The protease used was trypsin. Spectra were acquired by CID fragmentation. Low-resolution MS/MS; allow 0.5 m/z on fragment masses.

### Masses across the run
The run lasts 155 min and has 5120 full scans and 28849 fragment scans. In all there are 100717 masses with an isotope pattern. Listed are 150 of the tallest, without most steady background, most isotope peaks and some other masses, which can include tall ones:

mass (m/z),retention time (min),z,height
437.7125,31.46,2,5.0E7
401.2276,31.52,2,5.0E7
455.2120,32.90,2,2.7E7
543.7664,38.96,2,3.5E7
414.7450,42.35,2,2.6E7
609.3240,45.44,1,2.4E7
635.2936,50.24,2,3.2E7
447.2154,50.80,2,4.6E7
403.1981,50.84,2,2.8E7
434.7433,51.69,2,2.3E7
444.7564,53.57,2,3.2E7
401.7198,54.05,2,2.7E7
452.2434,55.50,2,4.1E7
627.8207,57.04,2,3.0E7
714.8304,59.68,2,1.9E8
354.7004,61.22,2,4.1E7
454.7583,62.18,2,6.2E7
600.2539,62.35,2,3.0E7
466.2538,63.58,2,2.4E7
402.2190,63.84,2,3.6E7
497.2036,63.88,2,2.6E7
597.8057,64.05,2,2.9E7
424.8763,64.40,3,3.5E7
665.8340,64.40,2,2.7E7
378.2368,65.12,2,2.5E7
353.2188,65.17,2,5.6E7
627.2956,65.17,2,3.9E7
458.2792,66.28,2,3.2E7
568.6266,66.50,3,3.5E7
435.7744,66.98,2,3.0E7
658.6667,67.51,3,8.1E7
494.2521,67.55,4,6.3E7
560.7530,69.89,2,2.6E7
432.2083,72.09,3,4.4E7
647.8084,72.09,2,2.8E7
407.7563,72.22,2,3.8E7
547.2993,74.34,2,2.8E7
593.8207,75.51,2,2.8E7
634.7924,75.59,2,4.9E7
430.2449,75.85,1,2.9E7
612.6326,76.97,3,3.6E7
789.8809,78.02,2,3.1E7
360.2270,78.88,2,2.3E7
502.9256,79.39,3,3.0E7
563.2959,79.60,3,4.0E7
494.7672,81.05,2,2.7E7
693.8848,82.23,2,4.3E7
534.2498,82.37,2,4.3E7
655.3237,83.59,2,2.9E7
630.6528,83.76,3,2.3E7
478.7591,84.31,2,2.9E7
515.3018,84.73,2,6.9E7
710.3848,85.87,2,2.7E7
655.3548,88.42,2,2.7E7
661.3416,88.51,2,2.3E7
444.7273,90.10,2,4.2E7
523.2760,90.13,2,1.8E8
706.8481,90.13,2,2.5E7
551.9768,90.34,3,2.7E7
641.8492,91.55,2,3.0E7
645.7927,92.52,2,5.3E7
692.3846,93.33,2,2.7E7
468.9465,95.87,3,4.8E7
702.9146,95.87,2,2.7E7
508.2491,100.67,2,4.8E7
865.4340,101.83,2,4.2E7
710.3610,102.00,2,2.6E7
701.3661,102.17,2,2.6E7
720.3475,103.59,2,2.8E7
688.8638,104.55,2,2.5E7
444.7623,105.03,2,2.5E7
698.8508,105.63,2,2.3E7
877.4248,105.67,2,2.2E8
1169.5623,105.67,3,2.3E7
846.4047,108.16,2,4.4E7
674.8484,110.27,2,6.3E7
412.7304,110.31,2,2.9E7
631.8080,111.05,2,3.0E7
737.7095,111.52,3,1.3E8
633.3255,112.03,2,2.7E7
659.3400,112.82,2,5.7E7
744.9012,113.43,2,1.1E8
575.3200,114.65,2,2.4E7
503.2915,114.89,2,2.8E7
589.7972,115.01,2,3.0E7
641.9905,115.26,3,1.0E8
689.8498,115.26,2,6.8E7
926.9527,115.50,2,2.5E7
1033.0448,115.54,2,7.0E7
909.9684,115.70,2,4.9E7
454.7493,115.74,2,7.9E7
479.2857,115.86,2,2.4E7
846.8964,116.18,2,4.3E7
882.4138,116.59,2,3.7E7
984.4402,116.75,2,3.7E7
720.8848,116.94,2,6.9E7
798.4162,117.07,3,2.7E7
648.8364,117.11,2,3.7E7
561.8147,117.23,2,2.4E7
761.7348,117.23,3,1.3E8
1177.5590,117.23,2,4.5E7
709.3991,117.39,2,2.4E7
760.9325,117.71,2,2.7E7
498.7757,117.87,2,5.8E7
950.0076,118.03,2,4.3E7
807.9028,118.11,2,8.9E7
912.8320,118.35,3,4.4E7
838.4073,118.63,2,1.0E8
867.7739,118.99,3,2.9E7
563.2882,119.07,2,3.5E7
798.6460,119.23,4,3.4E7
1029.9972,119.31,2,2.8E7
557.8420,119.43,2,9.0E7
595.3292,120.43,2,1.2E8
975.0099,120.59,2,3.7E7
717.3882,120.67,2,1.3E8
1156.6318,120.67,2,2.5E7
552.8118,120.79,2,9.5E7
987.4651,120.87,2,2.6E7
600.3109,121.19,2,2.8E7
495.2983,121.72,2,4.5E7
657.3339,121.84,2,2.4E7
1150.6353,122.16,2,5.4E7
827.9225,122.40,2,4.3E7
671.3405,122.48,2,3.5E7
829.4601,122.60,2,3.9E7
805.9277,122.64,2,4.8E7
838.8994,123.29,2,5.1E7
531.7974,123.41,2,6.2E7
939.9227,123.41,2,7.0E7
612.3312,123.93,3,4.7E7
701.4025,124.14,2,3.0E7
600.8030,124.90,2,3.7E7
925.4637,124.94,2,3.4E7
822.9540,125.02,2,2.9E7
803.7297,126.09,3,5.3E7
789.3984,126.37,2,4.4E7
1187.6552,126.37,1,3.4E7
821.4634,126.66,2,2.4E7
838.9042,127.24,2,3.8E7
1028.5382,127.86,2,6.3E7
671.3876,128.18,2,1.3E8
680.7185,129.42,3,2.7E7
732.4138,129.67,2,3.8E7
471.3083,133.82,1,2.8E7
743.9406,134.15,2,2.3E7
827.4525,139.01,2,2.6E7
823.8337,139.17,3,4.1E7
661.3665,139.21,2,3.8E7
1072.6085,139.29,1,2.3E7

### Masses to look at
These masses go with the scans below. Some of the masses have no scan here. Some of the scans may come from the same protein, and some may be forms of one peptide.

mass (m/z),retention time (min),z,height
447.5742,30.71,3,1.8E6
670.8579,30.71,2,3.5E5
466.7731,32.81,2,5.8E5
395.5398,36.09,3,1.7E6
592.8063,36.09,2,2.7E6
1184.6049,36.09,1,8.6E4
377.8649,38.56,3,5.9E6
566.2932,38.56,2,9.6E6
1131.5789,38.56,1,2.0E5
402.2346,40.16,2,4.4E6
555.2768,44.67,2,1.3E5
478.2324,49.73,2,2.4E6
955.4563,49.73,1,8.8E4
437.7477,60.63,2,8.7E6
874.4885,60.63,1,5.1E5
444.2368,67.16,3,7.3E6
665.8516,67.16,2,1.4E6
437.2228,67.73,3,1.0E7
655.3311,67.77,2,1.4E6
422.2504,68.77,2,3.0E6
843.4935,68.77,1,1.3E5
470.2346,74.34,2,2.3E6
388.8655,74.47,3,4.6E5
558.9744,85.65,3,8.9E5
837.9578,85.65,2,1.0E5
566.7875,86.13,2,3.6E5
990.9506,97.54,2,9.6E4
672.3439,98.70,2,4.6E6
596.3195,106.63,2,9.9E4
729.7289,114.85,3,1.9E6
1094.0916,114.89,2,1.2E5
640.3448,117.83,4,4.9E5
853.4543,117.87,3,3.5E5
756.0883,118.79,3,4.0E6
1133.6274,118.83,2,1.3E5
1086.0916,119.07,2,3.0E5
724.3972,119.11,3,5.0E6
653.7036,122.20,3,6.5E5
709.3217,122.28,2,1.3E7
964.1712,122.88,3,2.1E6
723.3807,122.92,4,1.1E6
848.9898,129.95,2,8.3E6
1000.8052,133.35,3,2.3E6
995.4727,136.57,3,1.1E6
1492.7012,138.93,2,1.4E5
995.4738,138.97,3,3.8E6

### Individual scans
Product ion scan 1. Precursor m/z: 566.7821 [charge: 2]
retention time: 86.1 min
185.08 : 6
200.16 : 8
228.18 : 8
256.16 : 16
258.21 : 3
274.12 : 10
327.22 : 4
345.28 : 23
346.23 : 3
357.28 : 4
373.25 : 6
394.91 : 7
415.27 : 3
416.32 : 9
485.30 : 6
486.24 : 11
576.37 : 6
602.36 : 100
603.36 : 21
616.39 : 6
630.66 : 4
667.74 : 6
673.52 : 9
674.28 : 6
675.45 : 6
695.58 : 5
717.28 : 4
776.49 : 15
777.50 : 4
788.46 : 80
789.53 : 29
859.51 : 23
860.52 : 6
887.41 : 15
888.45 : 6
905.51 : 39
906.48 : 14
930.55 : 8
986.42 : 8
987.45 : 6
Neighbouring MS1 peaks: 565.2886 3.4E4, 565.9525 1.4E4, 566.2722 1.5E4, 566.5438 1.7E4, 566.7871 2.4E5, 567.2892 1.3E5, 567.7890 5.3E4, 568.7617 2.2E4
Proposed peptide: DSAAWGEAVVK (90%)
From: Cell morphology protein (Bd2392, Q6MKJ6)
Fragment annotation: y3 at 345.28 | y4 at 416.32 | y6 at 602.36 | y7 at 788.46 | y7++ at 394.91 | y8 at 859.51 | y9 at 930.55 | b3 at 274.12 | b7 at 717.28 | b9 at 887.41 | b10 at 986.42 | y2-H2O at 228.18 | b2-H2O at 185.08 | b3-H2O at 256.16 | y6 isotope at 603.36 | y7 isotope at 789.53 | y8 isotope at 860.52 | b9 isotope at 888.45 | b10 isotope at 987.45

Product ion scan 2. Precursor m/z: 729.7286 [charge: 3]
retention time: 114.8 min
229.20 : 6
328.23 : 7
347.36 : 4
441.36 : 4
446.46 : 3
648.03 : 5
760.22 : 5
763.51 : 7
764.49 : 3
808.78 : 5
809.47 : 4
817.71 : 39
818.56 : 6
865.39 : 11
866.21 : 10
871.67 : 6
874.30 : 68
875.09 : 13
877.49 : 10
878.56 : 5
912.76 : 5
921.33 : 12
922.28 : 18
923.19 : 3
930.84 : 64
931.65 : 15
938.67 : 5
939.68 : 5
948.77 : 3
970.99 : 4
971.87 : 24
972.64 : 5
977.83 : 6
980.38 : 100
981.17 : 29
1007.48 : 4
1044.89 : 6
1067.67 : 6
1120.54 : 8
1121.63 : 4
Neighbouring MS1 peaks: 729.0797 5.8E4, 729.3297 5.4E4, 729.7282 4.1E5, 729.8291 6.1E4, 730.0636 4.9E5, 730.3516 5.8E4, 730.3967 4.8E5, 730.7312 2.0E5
Proposed peptide: VEVLIDRIENENGM[+15.9949]IVLSK (99%)
From: Small ribosomal subunit protein bS1 (rpsA, Q6MP05)
Fragment annotation: y3 at 347.36 | y4 at 446.46 | y7 at 763.51 | y8 at 877.49 | y10 at 1120.54 | y13++ at 760.22 | y14++ at 817.71 | y15++ at 874.30 | y16++ at 930.84 | y17++ at 980.38 | y18++ at 1044.89 | b2 at 229.20 | b3 at 328.23 | b4 at 441.36 | b8 at 938.67 | b9 at 1067.67 | b15++ at 871.67 | b16++ at 921.33 | b17++ at 977.83 | y15-NH3++ or y15-H2O++ at 865.39 | y7 isotope at 764.49 | y8 isotope at 878.56 | y10 isotope at 1121.63

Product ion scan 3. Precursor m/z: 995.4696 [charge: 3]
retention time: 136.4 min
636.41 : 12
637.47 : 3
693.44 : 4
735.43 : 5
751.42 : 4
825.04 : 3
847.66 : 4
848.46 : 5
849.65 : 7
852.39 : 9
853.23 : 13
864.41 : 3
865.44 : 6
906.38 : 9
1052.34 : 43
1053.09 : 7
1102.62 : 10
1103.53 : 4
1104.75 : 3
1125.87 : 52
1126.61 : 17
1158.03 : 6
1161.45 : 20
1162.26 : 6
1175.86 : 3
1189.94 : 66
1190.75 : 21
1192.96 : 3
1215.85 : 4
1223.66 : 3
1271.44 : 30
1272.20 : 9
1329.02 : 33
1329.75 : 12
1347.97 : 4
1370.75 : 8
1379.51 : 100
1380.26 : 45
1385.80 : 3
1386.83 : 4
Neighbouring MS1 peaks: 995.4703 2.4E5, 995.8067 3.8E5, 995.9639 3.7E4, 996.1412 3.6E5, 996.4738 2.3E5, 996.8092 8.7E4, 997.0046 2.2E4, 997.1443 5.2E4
Proposed peptide: NITDYGAFIDLGGM[+15.9949]DGLLHITDMSWGR (99%)
From: Small ribosomal subunit protein bS1 (rpsA, Q6MP05)
Fragment annotation: y5 at 636.41 | y6 at 751.42 | y7 at 852.39 | y9 at 1102.62 | y12 at 1385.80 | y12++ at 693.44 | y15++ at 853.23 | y19++ at 1052.34 | y20++ at 1125.87 | y21++ at 1161.45 | y22++ at 1189.94 | y23++ at 1271.44 | y24++ at 1329.02 | y25++ at 1379.51 | b7 at 735.43 | b11 at 1223.66 | b8-H2O at 864.41 | b8-NH3 at 865.44 | y5 isotope at 637.47 | y9 isotope at 1103.53

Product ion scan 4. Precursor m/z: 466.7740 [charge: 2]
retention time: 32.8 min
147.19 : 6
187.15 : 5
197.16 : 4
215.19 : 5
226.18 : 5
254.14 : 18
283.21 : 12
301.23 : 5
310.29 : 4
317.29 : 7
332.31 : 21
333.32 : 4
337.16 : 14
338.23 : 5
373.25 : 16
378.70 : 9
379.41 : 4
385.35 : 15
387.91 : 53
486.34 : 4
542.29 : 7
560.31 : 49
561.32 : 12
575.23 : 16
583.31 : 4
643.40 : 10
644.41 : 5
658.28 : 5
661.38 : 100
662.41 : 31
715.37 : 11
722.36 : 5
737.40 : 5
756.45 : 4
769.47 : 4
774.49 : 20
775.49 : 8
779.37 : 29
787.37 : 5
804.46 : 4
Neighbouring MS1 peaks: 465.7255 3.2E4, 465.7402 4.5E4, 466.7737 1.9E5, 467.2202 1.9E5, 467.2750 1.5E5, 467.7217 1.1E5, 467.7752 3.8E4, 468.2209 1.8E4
Proposed peptide: GTITIN[+0.9840]GKK (95%)
From: Small ribosomal subunit protein uS9 (rpsI, Q6MQH4)
Fragment annotation: y1 at 147.19 | y3 at 332.31 | y5 at 560.31 | y6 at 661.38 | y7 at 774.49 | y7++ at 387.91 | b4 at 373.25 | b5 at 486.34 | b7 at 658.28 | y6-H2O at 643.40 | y7-H2O at 756.45 | b3-H2O at 254.14 | b6-H2O at 583.31 | b8-NH3 at 769.47 | y5 isotope at 561.32 | y6 isotope at 662.41 | y7 isotope at 775.49

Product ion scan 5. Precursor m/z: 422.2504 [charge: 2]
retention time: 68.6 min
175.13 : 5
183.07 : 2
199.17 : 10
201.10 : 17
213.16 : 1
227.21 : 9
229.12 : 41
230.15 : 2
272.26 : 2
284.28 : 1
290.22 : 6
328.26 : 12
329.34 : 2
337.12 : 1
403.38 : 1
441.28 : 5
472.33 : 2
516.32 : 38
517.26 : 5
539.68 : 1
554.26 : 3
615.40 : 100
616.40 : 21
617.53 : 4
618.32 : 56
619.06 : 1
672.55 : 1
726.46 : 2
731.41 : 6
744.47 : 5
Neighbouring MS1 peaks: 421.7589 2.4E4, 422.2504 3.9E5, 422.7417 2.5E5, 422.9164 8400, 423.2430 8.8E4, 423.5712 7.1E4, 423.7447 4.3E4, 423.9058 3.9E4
Against scan 2, this peptide measures about 1343.68 Da lighter. The peaks in common include scan 2's b2, b3 and b4.
Proposed peptide: VEVLIDR (99%)
From: Small ribosomal subunit protein bS1 (rpsA, Q6MP05)
Fragment annotation: y1 at 175.13 | y2 at 290.22 | y4 at 516.32 | y5 at 615.40 | y6 at 744.47 | b2 at 229.12 | b3 at 328.26 | b4 at 441.28 | b5 at 554.26 | y6-H2O at 726.46 | a2 at 201.10 | y4 isotope at 517.26 | y5 isotope at 616.40

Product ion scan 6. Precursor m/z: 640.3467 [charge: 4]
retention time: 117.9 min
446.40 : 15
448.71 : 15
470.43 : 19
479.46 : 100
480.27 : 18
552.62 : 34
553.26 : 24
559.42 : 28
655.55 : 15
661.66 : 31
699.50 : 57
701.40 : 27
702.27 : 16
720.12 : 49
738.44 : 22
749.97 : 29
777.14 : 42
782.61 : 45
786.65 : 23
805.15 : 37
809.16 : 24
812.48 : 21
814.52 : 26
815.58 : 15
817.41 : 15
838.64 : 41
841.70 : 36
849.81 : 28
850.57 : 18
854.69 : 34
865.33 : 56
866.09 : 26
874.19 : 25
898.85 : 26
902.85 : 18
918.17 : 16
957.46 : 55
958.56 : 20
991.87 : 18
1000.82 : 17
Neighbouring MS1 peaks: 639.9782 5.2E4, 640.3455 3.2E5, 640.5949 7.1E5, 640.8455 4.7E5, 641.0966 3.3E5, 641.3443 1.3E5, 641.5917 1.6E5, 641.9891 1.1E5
Compared with scan 2, this peptide measures about 371.19 Da heavier. Shared peaks include scan 2's y4, y14++ and y15++. Moved by the same mass: that scan's b3 to 699.50 (b7 here), b4 to 812.48 (b8 here).
Proposed peptide: AGDKVEVLIDRIENENGM[+15.9949]IVLSK (99%)
From: Small ribosomal subunit protein bS1 (rpsA, Q6MP05)
Fragment annotation: y4 at 446.40 | y5 at 559.42 | y14++ at 817.41 | y15++ at 874.19 | b7 at 699.50 | b8 at 812.48 | b12++ at 655.55 | b13++ at 720.12 | b14++ at 777.14 | b15++ at 841.70 | b16++ at 898.85 | b18++ at 1000.82 | b17-H2O++ at 918.17

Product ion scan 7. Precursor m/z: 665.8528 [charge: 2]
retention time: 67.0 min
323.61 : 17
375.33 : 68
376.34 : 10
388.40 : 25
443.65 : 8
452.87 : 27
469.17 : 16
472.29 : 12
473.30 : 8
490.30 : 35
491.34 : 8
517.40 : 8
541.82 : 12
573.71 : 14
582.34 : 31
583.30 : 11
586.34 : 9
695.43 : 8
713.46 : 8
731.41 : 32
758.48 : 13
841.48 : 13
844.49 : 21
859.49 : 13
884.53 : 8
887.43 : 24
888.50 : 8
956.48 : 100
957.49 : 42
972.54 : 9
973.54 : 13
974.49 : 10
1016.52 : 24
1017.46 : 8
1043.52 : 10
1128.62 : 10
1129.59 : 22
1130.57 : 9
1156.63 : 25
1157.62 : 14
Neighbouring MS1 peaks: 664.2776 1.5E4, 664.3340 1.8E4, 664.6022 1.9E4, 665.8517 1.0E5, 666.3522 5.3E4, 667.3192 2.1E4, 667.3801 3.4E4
Proposed peptide: ALLEEERDSLR (99%)
From: Small ribosomal subunit protein bS1 (rpsA, Q6MP05)
Fragment annotation: y3 at 375.33 | y4 at 490.30 | y6++ at 388.40 | y7++ at 452.87 | y8++ at 517.40 | b7 at 841.48 | b8 at 956.48 | b9 at 1043.52 | b10 at 1156.63 | y4-H2O at 472.29 | y7-NH3 at 887.43 | y7-H2O++ at 443.65 | y8-NH3 at 1016.52 | y9-NH3 at 1129.59 | y9-H2O or a10 at 1128.62 | y3 isotope at 376.34 | y4 isotope at 491.34 | y7-NH3 isotope at 888.50 | b8 isotope at 957.49 | y8-NH3 isotope at 1017.46 | y9-NH3 isotope at 1130.57 | b10 isotope at 1157.62

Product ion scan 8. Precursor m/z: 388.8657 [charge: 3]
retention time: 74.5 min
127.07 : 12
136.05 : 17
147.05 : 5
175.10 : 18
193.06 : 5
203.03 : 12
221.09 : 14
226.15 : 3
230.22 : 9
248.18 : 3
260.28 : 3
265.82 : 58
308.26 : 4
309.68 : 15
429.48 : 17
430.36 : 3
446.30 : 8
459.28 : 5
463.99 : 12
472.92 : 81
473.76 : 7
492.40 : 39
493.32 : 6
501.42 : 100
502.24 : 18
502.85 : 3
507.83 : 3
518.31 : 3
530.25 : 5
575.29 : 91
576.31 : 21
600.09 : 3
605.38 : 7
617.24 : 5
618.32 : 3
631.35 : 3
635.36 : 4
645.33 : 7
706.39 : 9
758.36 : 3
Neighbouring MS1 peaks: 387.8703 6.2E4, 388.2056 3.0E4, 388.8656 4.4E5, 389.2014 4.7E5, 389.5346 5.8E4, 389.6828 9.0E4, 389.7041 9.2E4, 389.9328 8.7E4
Proposed peptide: YGSVLDAHFR (99%)
From: Cell morphology protein (Bd2392, Q6MKJ6)
Fragment annotation: y1 at 175.10 | y3 at 459.28 | y3++ at 230.22 | y4 at 530.25 | y4++ at 265.82 | y5 at 645.33 | y6 at 758.36 | y7++ at 429.48 | y8++ at 472.92 | y9++ at 501.42 | b2 at 221.09 | b3 at 308.26 | b6 at 635.36 | b7 at 706.39 | y8-H2O++ at 463.99 | y9-H2O++ at 492.40 | b2-H2O at 203.03 | a2 at 193.06 | immonium Y at 136.05

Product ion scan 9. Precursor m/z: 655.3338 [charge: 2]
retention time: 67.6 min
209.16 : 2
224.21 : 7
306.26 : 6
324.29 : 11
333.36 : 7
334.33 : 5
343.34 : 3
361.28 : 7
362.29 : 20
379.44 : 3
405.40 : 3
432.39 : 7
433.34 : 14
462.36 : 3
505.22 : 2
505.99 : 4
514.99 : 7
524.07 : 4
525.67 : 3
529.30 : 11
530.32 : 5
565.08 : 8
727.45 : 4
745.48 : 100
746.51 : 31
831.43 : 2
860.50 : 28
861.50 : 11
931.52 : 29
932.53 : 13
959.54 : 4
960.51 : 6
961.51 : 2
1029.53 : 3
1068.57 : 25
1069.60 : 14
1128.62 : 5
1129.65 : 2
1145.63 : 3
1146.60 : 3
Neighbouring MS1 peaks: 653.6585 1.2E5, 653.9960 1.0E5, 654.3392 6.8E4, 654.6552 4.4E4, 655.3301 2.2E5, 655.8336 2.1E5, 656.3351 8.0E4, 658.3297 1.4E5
Proposed peptide: QLHADPWESVK (99%)
From: Small ribosomal subunit protein bS1 (rpsA, Q6MP05)
Fragment annotation: y3 at 333.36 | y4 at 462.36 | y6 at 745.48 | y7 at 860.50 | y8 at 931.52 | y9 at 1068.57 | y6-H2O at 727.45 | b2-H2O at 224.21 | b3-H2O at 361.28 | b3-NH3 at 362.29 | b4-H2O at 432.39 | b4-NH3 at 433.34 | b7-NH3 at 831.43 | b8-H2O at 959.54 | b8-NH3 at 960.51 | b10-H2O at 1145.63 | y6 isotope at 746.51 | y7 isotope at 861.50 | y8 isotope at 932.53 | b8-NH3 isotope at 961.51 | y9 isotope at 1069.60

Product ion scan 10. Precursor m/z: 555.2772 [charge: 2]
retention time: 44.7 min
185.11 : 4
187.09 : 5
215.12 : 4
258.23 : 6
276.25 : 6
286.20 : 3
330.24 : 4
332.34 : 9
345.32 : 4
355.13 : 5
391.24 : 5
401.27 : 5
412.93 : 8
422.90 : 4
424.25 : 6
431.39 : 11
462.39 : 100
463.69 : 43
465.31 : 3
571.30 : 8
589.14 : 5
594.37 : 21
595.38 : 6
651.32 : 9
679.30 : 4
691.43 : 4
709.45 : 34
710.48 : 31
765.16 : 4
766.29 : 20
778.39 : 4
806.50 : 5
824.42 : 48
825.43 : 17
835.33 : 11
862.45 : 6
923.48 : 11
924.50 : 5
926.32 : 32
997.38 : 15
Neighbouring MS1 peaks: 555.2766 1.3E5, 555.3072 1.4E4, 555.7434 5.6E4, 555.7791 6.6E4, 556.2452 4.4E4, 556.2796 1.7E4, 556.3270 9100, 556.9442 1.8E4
Proposed peptide: ADVDDYVK[+57.0215]K (70%)
From: Small ribosomal subunit protein bS1 (rpsA, Q6MP05), if the peptide is right
Fragment annotation: y2 at 332.34 | y3 at 431.39 | y4 at 594.37 | y5 at 709.45 | y6 at 824.42 | y6++ at 412.93 | y7 at 923.48 | y7++ at 462.39 | b2 at 187.09 | b3 at 286.20 | b4 at 401.27 | b6 at 679.30 | b7 at 778.39 | y5-H2O at 691.43 | y6-H2O at 806.50 | a3 at 258.23 | a6 at 651.32 | y4 isotope at 595.38 | y6 isotope at 825.43 | y7 isotope at 924.50

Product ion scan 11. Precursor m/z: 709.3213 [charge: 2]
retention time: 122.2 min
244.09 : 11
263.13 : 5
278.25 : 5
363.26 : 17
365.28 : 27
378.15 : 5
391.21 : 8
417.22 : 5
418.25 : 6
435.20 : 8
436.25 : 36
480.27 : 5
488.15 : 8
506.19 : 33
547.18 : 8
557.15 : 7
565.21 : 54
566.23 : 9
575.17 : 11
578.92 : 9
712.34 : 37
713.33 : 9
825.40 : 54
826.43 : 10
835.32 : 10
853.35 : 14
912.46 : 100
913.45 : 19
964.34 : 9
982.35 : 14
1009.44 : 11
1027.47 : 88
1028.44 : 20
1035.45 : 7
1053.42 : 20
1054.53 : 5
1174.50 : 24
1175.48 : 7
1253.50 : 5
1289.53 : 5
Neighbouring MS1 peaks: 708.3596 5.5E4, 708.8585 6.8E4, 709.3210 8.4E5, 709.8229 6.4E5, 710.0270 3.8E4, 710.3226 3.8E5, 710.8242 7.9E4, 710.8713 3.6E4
Proposed peptide: AGDFDSLFEASMK (99%)
From: Small ribosomal subunit protein bS1 (rpsA, Q6MP05)
Fragment annotation: y2 at 278.25 | y3 at 365.28 | y4 at 436.25 | y5 at 565.21 | y6 at 712.34 | y7 at 825.40 | y8 at 912.46 | y9 at 1027.47 | y10 at 1174.50 | y11 at 1289.53 | b3 at 244.09 | b4 at 391.21 | b5 at 506.19 | b8 at 853.35 | b9 at 982.35 | b10 at 1053.42 | y4-H2O at 418.25 | y5-H2O at 547.18 | y9-H2O at 1009.44 | y10-H2O++ at 578.92 | b5-H2O at 488.15 | b6-H2O at 575.17 | b8-H2O at 835.32 | b9-H2O at 964.34 | b10-H2O at 1035.45 | b12-H2O at 1253.50 | a4 at 363.26 | y5 isotope at 566.23 | y6 isotope at 713.33 | y7 isotope at 826.43 | y8 isotope at 913.45 | y9 isotope at 1028.44 | b10 isotope at 1054.53 | y10 isotope at 1175.48

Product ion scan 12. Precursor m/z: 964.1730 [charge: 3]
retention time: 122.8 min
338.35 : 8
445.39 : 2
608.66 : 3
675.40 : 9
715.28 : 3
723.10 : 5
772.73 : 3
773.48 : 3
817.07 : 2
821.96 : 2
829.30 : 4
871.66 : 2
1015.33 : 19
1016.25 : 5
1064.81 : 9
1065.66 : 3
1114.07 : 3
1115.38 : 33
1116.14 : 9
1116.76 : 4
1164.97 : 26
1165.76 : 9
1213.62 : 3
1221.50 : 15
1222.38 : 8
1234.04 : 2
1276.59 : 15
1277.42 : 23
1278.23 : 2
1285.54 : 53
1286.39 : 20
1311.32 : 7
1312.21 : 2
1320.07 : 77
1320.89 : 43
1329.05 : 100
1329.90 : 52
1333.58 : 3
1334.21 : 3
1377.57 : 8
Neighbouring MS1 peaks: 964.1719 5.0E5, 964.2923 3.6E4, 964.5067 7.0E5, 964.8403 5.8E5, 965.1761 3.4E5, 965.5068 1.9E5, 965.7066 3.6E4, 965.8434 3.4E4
Proposed peptide: HPSQIVTVDQEVEVVVLEVDTENRR (99%)
From: Small ribosomal subunit protein bS1 (rpsA, Q6MP05)
Fragment annotation: y5 at 675.40 | y5++ at 338.35 | y12++ at 715.28 | y14++ at 829.30 | y17++ at 1015.33 | y18++ at 1064.81 | y19++ at 1115.38 | y20++ at 1164.97 | y21++ at 1221.50 | y22++ at 1285.54 | y23++ at 1329.05 | y24++ at 1377.57 | b12 at 1333.58 | y10-NH3 at 1213.62 | b13-H2O++ at 723.10 | b15-H2O++ at 821.96 | y22-H2O++ or y22-NH3++ at 1276.59

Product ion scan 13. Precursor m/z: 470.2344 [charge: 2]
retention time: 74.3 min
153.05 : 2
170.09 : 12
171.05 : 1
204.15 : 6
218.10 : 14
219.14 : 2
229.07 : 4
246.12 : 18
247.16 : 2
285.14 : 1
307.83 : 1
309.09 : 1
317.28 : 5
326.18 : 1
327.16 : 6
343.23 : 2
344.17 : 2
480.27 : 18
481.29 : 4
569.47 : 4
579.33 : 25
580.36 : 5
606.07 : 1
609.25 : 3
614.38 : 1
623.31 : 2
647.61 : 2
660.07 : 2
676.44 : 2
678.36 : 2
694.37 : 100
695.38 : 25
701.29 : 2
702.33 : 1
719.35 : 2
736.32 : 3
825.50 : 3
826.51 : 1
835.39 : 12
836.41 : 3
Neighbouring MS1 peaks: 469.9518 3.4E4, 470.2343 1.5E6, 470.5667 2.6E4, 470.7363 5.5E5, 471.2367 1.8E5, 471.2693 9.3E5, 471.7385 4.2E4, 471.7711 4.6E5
Proposed peptide: NMDVYLGK (99%)
From: Small ribosomal subunit protein bS1 (rpsA, Q6MP05)
Fragment annotation: y2 at 204.15 | y3 at 317.28 | y4 at 480.27 | y5 at 579.33 | y6 at 694.37 | y7 at 825.50 | b2 at 246.12 | b6 at 736.32 | y6-H2O at 676.44 | b2-NH3 at 229.07 | b3-NH3 at 344.17 | b6-NH3 at 719.35 | a2 at 218.10 | y4 isotope at 481.29 | y5 isotope at 580.36 | y6 isotope at 695.38 | y7 isotope at 826.51

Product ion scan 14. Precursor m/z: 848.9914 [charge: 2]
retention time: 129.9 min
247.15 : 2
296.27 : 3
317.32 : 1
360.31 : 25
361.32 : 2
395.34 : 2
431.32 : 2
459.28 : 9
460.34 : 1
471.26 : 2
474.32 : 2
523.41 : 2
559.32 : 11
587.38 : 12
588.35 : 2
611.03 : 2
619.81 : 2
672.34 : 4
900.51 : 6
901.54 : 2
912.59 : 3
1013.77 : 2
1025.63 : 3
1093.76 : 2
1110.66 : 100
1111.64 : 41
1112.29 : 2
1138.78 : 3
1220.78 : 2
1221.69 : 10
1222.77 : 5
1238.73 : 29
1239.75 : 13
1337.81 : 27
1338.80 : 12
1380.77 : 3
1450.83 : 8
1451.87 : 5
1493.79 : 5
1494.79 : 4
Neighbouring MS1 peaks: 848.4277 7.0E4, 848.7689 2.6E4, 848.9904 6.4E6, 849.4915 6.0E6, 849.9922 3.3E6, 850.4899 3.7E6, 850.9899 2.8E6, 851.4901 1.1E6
Proposed peptide: M[+15.9949]VIVQPLDLLNQIGK (99%)
From: Small ribosomal subunit protein uS9 (rpsI, Q6MQH4)
Fragment annotation: y3 at 317.32 | y5 at 559.32 | y6 at 672.34 | y8 at 900.51 | y10 at 1110.66 | y11 at 1238.73 | y12 at 1337.81 | y13 at 1450.83 | b2 at 247.15 | b3 at 360.31 | b4 at 459.28 | b5 at 587.38 | b8 at 912.59 | b9 at 1025.63 | b10 at 1138.78 | b12 at 1380.77 | b13 at 1493.79 | y10-NH3 at 1093.76 | y11-H2O at 1220.78 | y11-NH3 at 1221.69 | a4 at 431.32 | b3 isotope at 361.32 | b4 isotope at 460.34 | b5 isotope at 588.35 | y8 isotope at 901.54 | y10 isotope at 1111.64 | y11-NH3 isotope at 1222.77 | y11 isotope at 1239.75 | y12 isotope at 1338.80 | y13 isotope at 1451.87 | b13 isotope at 1494.79

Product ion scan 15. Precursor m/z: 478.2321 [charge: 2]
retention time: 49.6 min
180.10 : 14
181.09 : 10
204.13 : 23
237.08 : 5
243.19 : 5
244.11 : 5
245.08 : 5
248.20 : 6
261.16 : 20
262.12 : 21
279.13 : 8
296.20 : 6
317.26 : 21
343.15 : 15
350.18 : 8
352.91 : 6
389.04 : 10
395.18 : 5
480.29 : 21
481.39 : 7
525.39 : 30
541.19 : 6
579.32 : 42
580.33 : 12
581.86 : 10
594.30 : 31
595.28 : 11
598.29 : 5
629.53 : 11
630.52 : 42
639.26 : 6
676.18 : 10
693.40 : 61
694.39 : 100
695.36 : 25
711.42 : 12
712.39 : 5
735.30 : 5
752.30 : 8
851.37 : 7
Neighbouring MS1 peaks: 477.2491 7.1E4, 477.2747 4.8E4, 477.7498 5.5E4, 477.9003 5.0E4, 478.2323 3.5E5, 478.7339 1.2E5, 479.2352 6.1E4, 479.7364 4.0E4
Relative to scan 13, this peptide measures about 16.00 Da heavier. The peaks in common include scan 13's y2, y3, y4, y5 and y6. Moved by the same mass: scan 13's b2 to 262.12, b6 to 752.30.
Proposed peptide: NM[+15.9949]DVYLGK (99%)
From: Small ribosomal subunit protein bS1 (rpsA, Q6MP05)
Fragment annotation: y2 at 204.13 | y3 at 317.26 | y4 at 480.29 | y5 at 579.32 | y6 at 694.39 | b2 at 262.12 | b5 at 639.26 | b6 at 752.30 | b2-NH3 at 245.08 | b6-NH3 at 735.30 | y4 isotope at 481.39 | y5 isotope at 580.33 | y6 isotope at 695.36

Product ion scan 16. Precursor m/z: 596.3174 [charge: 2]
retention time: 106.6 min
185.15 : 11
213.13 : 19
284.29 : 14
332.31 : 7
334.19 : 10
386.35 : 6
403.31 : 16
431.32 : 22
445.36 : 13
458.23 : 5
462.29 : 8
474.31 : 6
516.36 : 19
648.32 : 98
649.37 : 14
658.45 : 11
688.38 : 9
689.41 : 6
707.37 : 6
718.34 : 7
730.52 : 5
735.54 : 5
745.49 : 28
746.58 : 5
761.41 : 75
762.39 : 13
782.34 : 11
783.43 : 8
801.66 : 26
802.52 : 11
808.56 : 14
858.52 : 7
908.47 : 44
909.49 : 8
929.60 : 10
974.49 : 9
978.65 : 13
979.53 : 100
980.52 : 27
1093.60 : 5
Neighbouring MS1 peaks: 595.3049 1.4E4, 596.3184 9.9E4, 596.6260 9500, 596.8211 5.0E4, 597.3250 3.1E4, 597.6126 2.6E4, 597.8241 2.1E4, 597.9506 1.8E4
Proposed peptide: VLAFLDAEDAK (99%)
From: Small ribosomal subunit protein bS1 (rpsA, Q6MP05)
Fragment annotation: y4 at 462.29 | y6 at 648.32 | y7 at 761.41 | y8 at 908.47 | y9 at 979.53 | b2 at 213.13 | b3 at 284.29 | b4 at 431.32 | b7 at 730.52 | b9 at 974.49 | a2 at 185.15 | a4 at 403.31 | a5 or y5-NH3 at 516.36 | y6 isotope at 649.37 | y7 isotope at 762.39 | y8 isotope at 909.49 | y9 isotope at 980.52

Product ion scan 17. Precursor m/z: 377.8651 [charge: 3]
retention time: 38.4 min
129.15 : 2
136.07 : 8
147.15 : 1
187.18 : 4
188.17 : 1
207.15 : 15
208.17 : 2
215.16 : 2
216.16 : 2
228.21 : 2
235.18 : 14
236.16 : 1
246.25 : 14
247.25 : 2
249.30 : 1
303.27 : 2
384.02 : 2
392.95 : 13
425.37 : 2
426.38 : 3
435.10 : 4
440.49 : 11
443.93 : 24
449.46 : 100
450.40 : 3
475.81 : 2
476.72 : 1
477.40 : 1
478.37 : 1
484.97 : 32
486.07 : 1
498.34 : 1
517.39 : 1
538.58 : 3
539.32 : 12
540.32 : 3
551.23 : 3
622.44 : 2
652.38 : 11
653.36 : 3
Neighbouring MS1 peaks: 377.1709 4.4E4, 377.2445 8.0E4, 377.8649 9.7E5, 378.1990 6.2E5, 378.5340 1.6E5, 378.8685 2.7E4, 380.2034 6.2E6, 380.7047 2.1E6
Proposed peptide: YAIGTQHDVK (99%)
From: Small ribosomal subunit protein bS1 (rpsA, Q6MP05)
Fragment annotation: y2 at 246.25 | y7++ at 392.95 | y8++ at 449.46 | y9++ at 484.97 | b2 at 235.18 | b8++ at 443.93 | y8-H2O++ at 440.49 | a2 at 207.15

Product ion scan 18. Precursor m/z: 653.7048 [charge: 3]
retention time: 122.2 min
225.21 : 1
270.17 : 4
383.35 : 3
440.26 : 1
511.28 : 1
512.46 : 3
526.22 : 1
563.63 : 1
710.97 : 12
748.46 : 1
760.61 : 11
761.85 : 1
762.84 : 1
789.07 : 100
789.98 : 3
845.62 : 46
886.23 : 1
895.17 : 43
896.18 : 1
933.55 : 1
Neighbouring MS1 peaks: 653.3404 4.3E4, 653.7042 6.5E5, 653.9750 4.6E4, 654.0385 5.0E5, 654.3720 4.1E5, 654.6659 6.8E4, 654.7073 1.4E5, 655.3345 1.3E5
Proposed peptide: AVVLGVDIENERFSLGIK (90%)
From: Small ribosomal subunit protein bS1 (rpsA, Q6MP05)
Fragment annotation: y12++ at 710.97 | y13++ at 760.61 | y14++ at 789.07 | y15++ at 845.62 | y16++ at 895.17 | b3 at 270.17 | b4 at 383.35

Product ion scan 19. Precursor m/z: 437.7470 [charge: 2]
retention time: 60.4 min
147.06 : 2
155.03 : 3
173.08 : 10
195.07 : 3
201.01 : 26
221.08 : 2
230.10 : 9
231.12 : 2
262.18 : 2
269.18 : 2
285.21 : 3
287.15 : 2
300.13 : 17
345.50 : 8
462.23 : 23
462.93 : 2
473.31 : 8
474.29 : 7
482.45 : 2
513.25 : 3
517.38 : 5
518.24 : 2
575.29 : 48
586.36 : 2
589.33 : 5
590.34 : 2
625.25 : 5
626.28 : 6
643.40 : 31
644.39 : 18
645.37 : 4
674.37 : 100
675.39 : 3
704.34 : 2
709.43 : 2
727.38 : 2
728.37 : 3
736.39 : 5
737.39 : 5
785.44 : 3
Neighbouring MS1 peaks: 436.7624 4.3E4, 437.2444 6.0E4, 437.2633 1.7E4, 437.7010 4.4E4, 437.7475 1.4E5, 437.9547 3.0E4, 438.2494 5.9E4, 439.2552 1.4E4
Proposed peptide: AEVISIDK (98%)
From: Small ribosomal subunit protein bS1 (rpsA, Q6MP05)
Fragment annotation: y1 at 147.06 | y2 at 262.18 | y4 at 462.23 | y5 at 575.29 | y6 at 674.37 | b2 at 201.01 | b3 at 300.13 | b7 at 728.37 | y7-H2O at 785.44 | a2 at 173.08 | y6 isotope at 675.39

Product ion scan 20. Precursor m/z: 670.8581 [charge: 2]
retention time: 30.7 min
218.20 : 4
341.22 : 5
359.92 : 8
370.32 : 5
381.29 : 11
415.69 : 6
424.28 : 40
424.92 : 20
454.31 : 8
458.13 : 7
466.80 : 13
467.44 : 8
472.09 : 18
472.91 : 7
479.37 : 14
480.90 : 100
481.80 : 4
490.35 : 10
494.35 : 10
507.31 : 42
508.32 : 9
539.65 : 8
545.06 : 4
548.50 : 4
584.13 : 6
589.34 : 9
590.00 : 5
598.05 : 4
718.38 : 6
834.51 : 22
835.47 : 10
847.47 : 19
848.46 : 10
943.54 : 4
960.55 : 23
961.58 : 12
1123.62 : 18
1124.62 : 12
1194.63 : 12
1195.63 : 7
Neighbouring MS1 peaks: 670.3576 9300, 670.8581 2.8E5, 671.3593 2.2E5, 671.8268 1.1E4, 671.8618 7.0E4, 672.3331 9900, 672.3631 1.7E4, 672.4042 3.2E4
Proposed peptide: RVNHPNELYAK (99%)
From: Small ribosomal subunit protein bS1 (rpsA, Q6MP05)
Fragment annotation: y2 at 218.20 | y3 at 381.29 | y4 at 494.35 | y7 at 834.51 | b3 at 370.32 | b4 at 507.31 | b6 at 718.38 | b6++ at 359.92 | b7 at 847.47 | b7++ at 424.28 | b8 at 960.55 | b8++ at 480.90 | b9 at 1123.62 | b10 at 1194.63 | b4-NH3 at 490.35 | b8-NH3 at 943.54 | a4 at 479.37 | b4 isotope at 508.32 | y7 isotope at 835.47 | b7 isotope at 848.46 | b8 isotope at 961.58 | b9 isotope at 1124.62 | b10 isotope at 1195.63

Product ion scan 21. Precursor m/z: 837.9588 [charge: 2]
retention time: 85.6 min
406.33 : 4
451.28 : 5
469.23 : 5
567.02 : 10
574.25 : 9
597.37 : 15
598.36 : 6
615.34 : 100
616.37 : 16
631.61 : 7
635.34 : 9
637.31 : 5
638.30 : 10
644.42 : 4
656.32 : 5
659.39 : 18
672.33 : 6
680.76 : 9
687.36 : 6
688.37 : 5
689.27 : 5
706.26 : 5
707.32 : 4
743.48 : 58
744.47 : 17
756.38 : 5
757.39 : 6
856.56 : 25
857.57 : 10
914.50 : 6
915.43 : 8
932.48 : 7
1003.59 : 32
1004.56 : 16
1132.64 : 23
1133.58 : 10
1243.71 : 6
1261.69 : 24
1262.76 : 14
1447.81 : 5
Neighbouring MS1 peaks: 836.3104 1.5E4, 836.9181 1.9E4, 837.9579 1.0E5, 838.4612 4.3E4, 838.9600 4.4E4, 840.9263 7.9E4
Proposed peptide: INSVEEFIKPGQSVK (99%)
From: Small ribosomal subunit protein bS1 (rpsA, Q6MP05)
Fragment annotation: y6 at 615.34 | y7 at 743.48 | y8 at 856.56 | y9 at 1003.59 | y10 at 1132.64 | y10++ at 567.02 | y11 at 1261.69 | y11++ at 631.61 | y12++ at 680.76 | y13 at 1447.81 | b6 at 672.33 | b8 at 932.48 | y6-H2O at 597.37 | y11-H2O at 1243.71 | b8-H2O at 914.50 | b8-NH3 at 915.43 | a6 at 644.42 | y6 isotope at 616.37 | y7 isotope at 744.47 | y8 isotope at 857.57 | y9 isotope at 1004.56 | y10 isotope at 1133.58 | y11 isotope at 1262.76

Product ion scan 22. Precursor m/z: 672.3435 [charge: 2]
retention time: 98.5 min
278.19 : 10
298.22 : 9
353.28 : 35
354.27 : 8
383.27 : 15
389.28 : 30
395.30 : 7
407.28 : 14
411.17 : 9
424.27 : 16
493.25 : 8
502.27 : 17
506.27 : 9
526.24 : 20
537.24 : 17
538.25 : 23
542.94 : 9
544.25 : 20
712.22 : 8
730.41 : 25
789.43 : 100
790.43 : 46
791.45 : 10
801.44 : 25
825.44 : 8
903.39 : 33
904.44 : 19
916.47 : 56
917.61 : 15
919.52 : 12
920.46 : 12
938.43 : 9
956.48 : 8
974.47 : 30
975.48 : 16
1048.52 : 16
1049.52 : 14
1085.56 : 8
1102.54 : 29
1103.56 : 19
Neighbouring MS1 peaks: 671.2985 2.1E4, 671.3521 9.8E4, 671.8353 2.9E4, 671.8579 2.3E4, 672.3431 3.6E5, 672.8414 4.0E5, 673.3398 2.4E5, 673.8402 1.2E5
Proposed peptide: QLQANPWVEMK (99%)
From: Small ribosomal subunit protein bS1 (rpsA, Q6MP05)
Fragment annotation: y2 at 278.19 | y3 at 407.28 | y4 at 506.27 | y6 at 789.43 | y6++ at 395.30 | y7 at 903.39 | y8 at 974.47 | y9 at 1102.54 | y8-H2O at 956.48 | y9-NH3 at 1085.56 | y9-H2O++ at 542.94 | b3-NH3 at 353.28 | b4-NH3 at 424.27 | b5-H2O at 537.24 | b5-NH3 at 538.25 | b8-H2O at 919.52 | b8-NH3 at 920.46 | b9-H2O at 1048.52 | b3-NH3 isotope at 354.27 | y6 isotope at 790.43 | y7 isotope at 904.44 | y8 isotope at 975.48 | y9 isotope at 1103.56

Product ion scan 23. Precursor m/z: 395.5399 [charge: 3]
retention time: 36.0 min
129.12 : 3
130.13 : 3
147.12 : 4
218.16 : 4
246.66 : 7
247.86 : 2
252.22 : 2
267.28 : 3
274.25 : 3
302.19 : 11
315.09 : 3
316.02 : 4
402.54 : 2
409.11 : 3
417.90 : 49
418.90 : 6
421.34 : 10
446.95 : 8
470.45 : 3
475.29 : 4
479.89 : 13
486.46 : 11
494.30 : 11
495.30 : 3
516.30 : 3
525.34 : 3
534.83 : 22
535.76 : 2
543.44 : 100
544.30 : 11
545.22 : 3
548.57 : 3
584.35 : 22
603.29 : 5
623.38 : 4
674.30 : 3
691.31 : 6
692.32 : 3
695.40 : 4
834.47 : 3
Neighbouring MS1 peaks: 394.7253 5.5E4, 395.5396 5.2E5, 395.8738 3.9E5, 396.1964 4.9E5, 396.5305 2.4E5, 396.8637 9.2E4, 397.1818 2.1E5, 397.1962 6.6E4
Relative to scan 20, the neutral mass is about 156.10 Da lighter. The peaks in common include that scan's y2, y4 and y7. Shifted by that mass: that scan's b7 to 691.31 (b6 here).
Proposed peptide: VNHPNELYAK (99%)
From: Small ribosomal subunit protein bS1 (rpsA, Q6MP05)
Fragment annotation: y1 at 147.12 | y2 at 218.16 | y4 at 494.30 | y5 at 623.38 | y7 at 834.47 | y7++ at 417.90 | y8++ at 486.46 | y9++ at 543.44 | b6 at 691.31 | y1-H2O at 129.12 | y1-NH3 at 130.13 | b6-NH3 at 674.30 | y4 isotope at 495.30 | b6 isotope at 692.32

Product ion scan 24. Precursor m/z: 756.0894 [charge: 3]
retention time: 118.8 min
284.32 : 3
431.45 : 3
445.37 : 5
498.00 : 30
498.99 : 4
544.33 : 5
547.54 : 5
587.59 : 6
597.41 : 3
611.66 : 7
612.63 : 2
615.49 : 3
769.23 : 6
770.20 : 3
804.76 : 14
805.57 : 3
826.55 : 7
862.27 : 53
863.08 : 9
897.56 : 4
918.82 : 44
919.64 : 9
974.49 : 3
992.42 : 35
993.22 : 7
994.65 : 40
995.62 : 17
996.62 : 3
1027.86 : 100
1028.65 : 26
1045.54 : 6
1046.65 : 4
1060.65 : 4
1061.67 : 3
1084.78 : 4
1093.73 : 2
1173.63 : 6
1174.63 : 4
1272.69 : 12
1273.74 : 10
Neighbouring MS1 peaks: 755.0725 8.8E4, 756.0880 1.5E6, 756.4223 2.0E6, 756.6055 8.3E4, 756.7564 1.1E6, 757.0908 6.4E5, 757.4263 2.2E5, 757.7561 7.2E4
Proposed peptide: VLAFLDAEDAKVPANPGILNAK (99%)
From: Small ribosomal subunit protein bS1 (rpsA, Q6MP05)
Fragment annotation: y4 at 445.37 | y6 at 615.49 | y9 at 897.56 | y10 at 994.65 | y10++ at 498.00 | y11 at 1093.73 | y11++ at 547.54 | y12++ at 611.66 | y16++ at 804.76 | y17++ at 862.27 | y18++ at 918.82 | y19++ at 992.42 | y20++ at 1027.86 | b3 at 284.32 | b5 at 544.33 | b9 at 974.49 | b10 at 1045.54 | b11 at 1173.63 | b11++ at 587.59 | b12 at 1272.69 | b21++ at 1060.65 | y6-H2O at 597.41 | y10 isotope at 995.62 | b10 isotope at 1046.65 | b11 isotope at 1174.63 | b12 isotope at 1273.74

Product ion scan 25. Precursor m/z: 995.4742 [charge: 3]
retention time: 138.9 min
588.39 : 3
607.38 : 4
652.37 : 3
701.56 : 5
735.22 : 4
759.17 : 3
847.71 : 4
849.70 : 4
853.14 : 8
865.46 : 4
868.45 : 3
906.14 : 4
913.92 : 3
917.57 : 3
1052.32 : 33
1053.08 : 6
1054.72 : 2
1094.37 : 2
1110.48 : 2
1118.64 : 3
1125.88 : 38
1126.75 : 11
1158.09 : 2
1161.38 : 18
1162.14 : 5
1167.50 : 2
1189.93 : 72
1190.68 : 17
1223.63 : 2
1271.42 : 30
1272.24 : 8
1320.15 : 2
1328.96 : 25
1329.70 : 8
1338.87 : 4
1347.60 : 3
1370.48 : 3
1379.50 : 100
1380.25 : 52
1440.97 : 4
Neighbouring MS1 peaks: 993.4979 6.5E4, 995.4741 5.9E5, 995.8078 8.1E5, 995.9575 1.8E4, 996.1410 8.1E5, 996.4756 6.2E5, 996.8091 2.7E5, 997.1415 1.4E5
The same precursor as scan 3, but 2 min later. A modification may sit on another residue here, which would move the fragments between the two sites. Shared peaks include scan 3's y15++, y19++, y20++, y21++, y22++, y23++, y24++ and y25++.
Proposed peptide: NITDYGAFIDLGGMDGLLHITDM[+15.9949]SWGR (98%)
From: Small ribosomal subunit protein bS1 (rpsA, Q6MP05)
Fragment annotation: y5 at 652.37 | y9 at 1118.64 | y13++ at 759.17 | y15++ at 853.14 | y19++ at 1052.32 | y20++ at 1125.88 | y21++ at 1161.38 | y22++ at 1189.93 | y23++ at 1271.42 | y24++ at 1328.96 | y25++ at 1379.50 | b5 at 607.38 | b10 at 1110.48 | b11 at 1223.63 | b8-NH3 at 865.46 | b22-H2O++ at 1158.09

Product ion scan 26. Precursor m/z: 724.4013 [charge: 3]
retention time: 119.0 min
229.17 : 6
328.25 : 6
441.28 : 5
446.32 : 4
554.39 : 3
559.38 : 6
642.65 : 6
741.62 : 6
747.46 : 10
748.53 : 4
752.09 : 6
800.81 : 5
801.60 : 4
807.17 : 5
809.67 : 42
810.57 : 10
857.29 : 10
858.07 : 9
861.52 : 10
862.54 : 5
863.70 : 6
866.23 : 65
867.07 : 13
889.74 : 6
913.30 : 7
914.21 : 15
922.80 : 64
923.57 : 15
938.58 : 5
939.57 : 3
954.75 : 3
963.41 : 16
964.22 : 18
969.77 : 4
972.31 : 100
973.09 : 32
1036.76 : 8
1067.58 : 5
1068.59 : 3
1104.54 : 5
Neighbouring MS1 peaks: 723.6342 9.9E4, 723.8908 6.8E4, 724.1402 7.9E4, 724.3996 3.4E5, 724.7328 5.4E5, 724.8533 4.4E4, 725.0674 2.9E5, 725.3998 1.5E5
Relative to scan 2, the neutral mass is about 15.98 Da lighter. The peaks in common include scan 2's b2, b3, b4, b8, b9 and y4. Moved by the same mass, divided by the ion's charge: that scan's b15++ to 863.70, b17++ to 969.77, y7 to 747.46, y8 to 861.52, y10 to 1104.54.
Proposed peptide: VEVLIDRIENENGMIVLSK (99%)
From: Small ribosomal subunit protein bS1 (rpsA, Q6MP05)
Fragment annotation: y4 at 446.32 | y5 at 559.38 | y7 at 747.46 | y8 at 861.52 | y10 at 1104.54 | y13++ at 752.09 | y14++ at 809.67 | y15++ at 866.23 | y16++ at 922.80 | y17++ at 972.31 | y18++ at 1036.76 | b2 at 229.17 | b3 at 328.25 | b4 at 441.28 | b5 at 554.39 | b8 at 938.58 | b9 at 1067.58 | b13++ at 741.62 | b14++ at 807.17 | b15++ at 863.70 | b17++ at 969.77 | y15-H2O++ or y15-NH3++ at 857.29 | y17-H2O++ or y17-NH3++ at 963.41 | y7 isotope at 748.53 | y8 isotope at 862.54 | b8 isotope at 939.57 | b9 isotope at 1068.59

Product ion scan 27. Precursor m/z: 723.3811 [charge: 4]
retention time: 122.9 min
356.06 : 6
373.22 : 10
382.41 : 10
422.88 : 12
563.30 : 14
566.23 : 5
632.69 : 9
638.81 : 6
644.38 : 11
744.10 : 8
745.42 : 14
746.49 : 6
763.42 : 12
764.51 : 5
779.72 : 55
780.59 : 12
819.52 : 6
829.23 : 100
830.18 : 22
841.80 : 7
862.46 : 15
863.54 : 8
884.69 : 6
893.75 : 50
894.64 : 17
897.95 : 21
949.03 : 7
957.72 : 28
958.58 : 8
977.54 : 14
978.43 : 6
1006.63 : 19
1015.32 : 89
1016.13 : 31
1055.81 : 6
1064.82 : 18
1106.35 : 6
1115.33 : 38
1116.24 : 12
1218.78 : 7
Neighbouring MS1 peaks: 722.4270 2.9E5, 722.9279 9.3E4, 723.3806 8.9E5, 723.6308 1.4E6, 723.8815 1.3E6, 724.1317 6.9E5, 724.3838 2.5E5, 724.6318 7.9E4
The same neutral mass as scan 12, in a different charge state and at about the same time. The peaks in common include scan 12's y14++, y17++, y18++ and y19++.
Proposed peptide: HPSQIVTVDQEVEVVVLEVDTENRR (90%)
From: Small ribosomal subunit protein bS1 (rpsA, Q6MP05)
Fragment annotation: y9++ at 566.23 | y13++ at 779.72 | y14++ at 829.23 | y15++ at 893.75 | y16++ at 957.72 | y16+++ at 638.81 | y17++ at 1015.32 | y18++ at 1064.82 | y19++ at 1115.33 | y19+++ at 744.10 | b5 at 563.30 | b7 at 763.42 | b7++ at 382.41 | b8 at 862.46 | b9 at 977.54 | y15-H2O++ at 884.69 | b6-H2O at 644.38 | b7-H2O at 745.42 | b7-H2O isotope at 746.49 | b7 isotope at 764.51 | b8 isotope at 863.54 | b9 isotope at 978.43

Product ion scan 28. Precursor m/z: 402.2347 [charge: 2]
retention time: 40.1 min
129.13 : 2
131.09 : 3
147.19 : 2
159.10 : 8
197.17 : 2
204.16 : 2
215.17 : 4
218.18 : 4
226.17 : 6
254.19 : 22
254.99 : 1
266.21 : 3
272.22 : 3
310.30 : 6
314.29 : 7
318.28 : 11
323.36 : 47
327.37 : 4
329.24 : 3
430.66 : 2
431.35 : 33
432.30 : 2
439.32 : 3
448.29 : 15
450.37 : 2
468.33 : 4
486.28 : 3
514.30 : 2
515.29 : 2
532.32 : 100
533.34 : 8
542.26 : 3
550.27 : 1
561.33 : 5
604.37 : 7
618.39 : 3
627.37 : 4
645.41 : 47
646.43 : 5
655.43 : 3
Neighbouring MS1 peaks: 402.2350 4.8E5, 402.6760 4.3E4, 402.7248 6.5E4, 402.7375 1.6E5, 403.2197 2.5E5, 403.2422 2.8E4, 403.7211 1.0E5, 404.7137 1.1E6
Compared with scan 4, this peptide measures about 129.08 Da lighter. The peaks in common include scan 4's b5 and y1. Shifted by that mass, divided by the ion's charge: that scan's y5 to 431.35 (y4 here), y6 to 532.32 (y5 here), y7 to 645.41 (y6 here), y7++ to 323.36 (y6++ here).
Proposed peptide: GTITINGK (99%)
From: Small ribosomal subunit protein uS9 (rpsI, Q6MQH4)
Fragment annotation: y1 at 147.19 | y2 at 204.16 | y3 at 318.28 | y4 at 431.35 | y5 at 532.32 | y6 at 645.41 | y6++ at 323.36 | b2 at 159.10 | b3 at 272.22 | b5 at 486.28 | y1-H2O at 129.13 | y5-H2O at 514.30 | y5-NH3 at 515.29 | y6-H2O at 627.37 | b3-H2O at 254.19 | b5-H2O at 468.33 | a2 at 131.09 | y4 isotope at 432.30 | y5 isotope at 533.34 | y6 isotope at 646.43

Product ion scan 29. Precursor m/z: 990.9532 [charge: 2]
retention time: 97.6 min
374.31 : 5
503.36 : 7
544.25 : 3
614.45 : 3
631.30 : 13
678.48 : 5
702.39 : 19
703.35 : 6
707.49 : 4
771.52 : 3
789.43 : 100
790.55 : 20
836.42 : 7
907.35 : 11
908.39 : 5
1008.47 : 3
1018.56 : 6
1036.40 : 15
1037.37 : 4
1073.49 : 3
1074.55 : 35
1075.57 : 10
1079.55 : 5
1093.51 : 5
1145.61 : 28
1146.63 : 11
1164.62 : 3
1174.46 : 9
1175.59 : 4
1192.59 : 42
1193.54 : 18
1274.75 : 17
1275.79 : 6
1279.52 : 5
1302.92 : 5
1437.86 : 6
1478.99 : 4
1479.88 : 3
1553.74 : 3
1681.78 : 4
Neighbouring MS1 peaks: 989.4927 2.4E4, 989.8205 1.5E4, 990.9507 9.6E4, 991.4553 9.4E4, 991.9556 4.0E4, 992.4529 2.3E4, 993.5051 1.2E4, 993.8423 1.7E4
Proposed peptide: IWEDYEAEGVSAQEQAR (99%)
From: 2-oxoisovalerate dehydrogenase subunit alpha (Bd0972, Q6MP90)
Fragment annotation: y3 at 374.31 | y4 at 503.36 | y5 at 631.30 | y6 at 702.39 | y7 at 789.43 | y10 at 1074.55 | y11 at 1145.61 | y12 at 1274.75 | y13 at 1437.86 | y15 at 1681.78 | b4 at 544.25 | b5 at 707.49 | b6 at 836.42 | b7 at 907.35 | b8 at 1036.40 | b9 at 1093.51 | b10 at 1192.59 | b11 at 1279.52 | y5-NH3 at 614.45 | y7-H2O at 771.52 | b8-H2O at 1018.56 | b10-H2O at 1174.46 | a8 at 1008.47 | a10 at 1164.62 | y6 isotope at 703.35 | y7 isotope at 790.55 | b7 isotope at 908.39 | b8 isotope at 1037.37 | y10 isotope at 1075.57 | y11 isotope at 1146.63 | b10-H2O isotope at 1175.59 | b10 isotope at 1193.54 | y12 isotope at 1275.79

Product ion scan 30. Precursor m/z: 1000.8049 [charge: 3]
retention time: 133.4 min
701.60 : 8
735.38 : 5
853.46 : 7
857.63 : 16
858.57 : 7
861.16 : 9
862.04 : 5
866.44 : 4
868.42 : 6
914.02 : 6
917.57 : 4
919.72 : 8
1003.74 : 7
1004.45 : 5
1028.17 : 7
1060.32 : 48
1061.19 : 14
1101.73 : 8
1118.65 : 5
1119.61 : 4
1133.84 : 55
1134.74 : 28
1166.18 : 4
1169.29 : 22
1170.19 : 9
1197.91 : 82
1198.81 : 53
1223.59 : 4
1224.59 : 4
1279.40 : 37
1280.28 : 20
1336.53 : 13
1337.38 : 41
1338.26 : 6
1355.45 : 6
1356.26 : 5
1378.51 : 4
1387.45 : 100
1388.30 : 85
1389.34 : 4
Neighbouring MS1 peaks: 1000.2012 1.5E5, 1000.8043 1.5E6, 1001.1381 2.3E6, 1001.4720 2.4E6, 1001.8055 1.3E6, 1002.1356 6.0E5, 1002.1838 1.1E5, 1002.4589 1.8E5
Relative to scan 25, the neutral mass is about 15.99 Da heavier. The peaks in common include scan 25's b11 and y9. Shifted by that mass, divided by the ion's charge: that scan's y15++ to 861.16, y19++ to 1060.32, y20++ to 1133.84, y21++ to 1169.29, y22++ to 1197.91.
Proposed peptide: NITDYGAFIDLGGM[+15.9949]DGLLHITDM[+15.9949]SWGR (99%)
From: Small ribosomal subunit protein bS1 (rpsA, Q6MP05)
Fragment annotation: y7 at 868.42 | y9 at 1118.65 | y12++ at 701.60 | y15++ at 861.16 | y18++ at 1003.74 | y19++ at 1060.32 | y20++ at 1133.84 | y21++ at 1169.29 | y22++ at 1197.91 | y23++ at 1279.40 | y24++ at 1336.53 | y25++ at 1387.45 | b7 at 735.38 | b11 at 1223.59 | b22-H2O++ at 1166.18 | y9 isotope at 1119.61

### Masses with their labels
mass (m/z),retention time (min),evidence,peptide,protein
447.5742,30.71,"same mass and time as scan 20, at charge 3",RVNHPNELYAK,rpsA
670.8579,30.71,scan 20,RVNHPNELYAK,rpsA
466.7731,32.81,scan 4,GTITIN[+0.9840]GKK,rpsI
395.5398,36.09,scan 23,VNHPNELYAK,rpsA
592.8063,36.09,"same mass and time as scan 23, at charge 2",VNHPNELYAK,rpsA
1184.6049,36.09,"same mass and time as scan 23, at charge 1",VNHPNELYAK,rpsA
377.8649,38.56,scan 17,YAIGTQHDVK,rpsA
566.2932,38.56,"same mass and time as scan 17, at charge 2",YAIGTQHDVK,rpsA
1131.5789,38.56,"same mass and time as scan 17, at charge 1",YAIGTQHDVK,rpsA
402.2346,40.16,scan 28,GTITINGK,rpsI
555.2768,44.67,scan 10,ADVDDYVK[+57.0215]K (uncertain),"rpsA, if the peptide is right"
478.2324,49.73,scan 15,NM[+15.9949]DVYLGK,rpsA
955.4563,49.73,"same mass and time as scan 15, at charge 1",NM[+15.9949]DVYLGK,rpsA
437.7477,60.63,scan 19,AEVISIDK,rpsA
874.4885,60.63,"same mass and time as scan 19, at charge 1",AEVISIDK,rpsA
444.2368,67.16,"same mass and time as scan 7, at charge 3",ALLEEERDSLR,rpsA
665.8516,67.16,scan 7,ALLEEERDSLR,rpsA
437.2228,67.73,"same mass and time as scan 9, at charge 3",QLHADPWESVK,rpsA
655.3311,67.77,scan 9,QLHADPWESVK,rpsA
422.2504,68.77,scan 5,VEVLIDR,rpsA
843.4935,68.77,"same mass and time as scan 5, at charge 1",VEVLIDR,rpsA
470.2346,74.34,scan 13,NMDVYLGK,rpsA
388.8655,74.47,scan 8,YGSVLDAHFR,Cell morphology protein (Q6MKJ6)
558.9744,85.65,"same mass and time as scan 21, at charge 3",INSVEEFIKPGQSVK,rpsA
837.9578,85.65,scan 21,INSVEEFIKPGQSVK,rpsA
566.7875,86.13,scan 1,DSAAWGEAVVK,Cell morphology protein (Q6MKJ6)
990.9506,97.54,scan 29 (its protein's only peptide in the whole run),IWEDYEAEGVSAQEQAR,2-oxoisovalerate dehydrogenase subunit alpha (Q6MP90) (rests on one peptide)
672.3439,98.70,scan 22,QLQANPWVEMK,rpsA
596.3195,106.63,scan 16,VLAFLDAEDAK,rpsA
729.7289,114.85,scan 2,VEVLIDRIENENGM[+15.9949]IVLSK,rpsA
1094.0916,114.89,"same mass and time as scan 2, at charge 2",VEVLIDRIENENGM[+15.9949]IVLSK,rpsA
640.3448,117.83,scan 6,AGDKVEVLIDRIENENGM[+15.9949]IVLSK,rpsA
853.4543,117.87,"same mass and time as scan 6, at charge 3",AGDKVEVLIDRIENENGM[+15.9949]IVLSK,rpsA
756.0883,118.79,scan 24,VLAFLDAEDAKVPANPGILNAK,rpsA
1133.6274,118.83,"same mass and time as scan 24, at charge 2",VLAFLDAEDAKVPANPGILNAK,rpsA
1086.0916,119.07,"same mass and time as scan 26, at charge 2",VEVLIDRIENENGMIVLSK,rpsA
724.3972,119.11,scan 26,VEVLIDRIENENGMIVLSK,rpsA
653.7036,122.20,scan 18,AVVLGVDIENERFSLGIK,rpsA
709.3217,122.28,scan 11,AGDFDSLFEASMK,rpsA
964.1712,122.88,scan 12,HPSQIVTVDQEVEVVVLEVDTENRR,rpsA
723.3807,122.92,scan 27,HPSQIVTVDQEVEVVVLEVDTENRR,rpsA
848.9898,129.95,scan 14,M[+15.9949]VIVQPLDLLNQIGK,rpsI
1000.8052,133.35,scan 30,NITDYGAFIDLGGM[+15.9949]DGLLHITDM[+15.9949]SWGR,rpsA
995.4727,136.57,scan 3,NITDYGAFIDLGGM[+15.9949]DGLLHITDMSWGR,rpsA
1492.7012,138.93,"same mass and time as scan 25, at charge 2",NITDYGAFIDLGGMDGLLHITDM[+15.9949]SWGR,rpsA
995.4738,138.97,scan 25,NITDYGAFIDLGGMDGLLHITDM[+15.9949]SWGR,rpsA

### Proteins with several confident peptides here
- Scans 1 and 8: 2 peptides of Cell morphology protein (Bd2392, Q6MKJ6). These scans cover residues 37-46 and 205-215 of its 243 residues.
- Scans 2, 3, 5, 6, 7, 9, 11, 12, 13, 15, 16, 17, 18, 19, 20, 21, 22, 23, 24, 25, 26, 27 and 30: 18 peptides of Small ribosomal subunit protein bS1 (rpsA, Q6MP05). These scans cover residues 11-32, 36-48, 98-120, 176-183, 205-215, 234-260, 294-304, 350-374, 381-391, 434-444, 450-467, 481-490 and 521-543 of its 595 residues. Scan 10 may belong here too.
- Scans 4, 14 and 28: 3 peptides of Small ribosomal subunit protein uS9 (rpsI, Q6MQH4). These scans cover residues 28-36 and 48-62 of its 132 residues.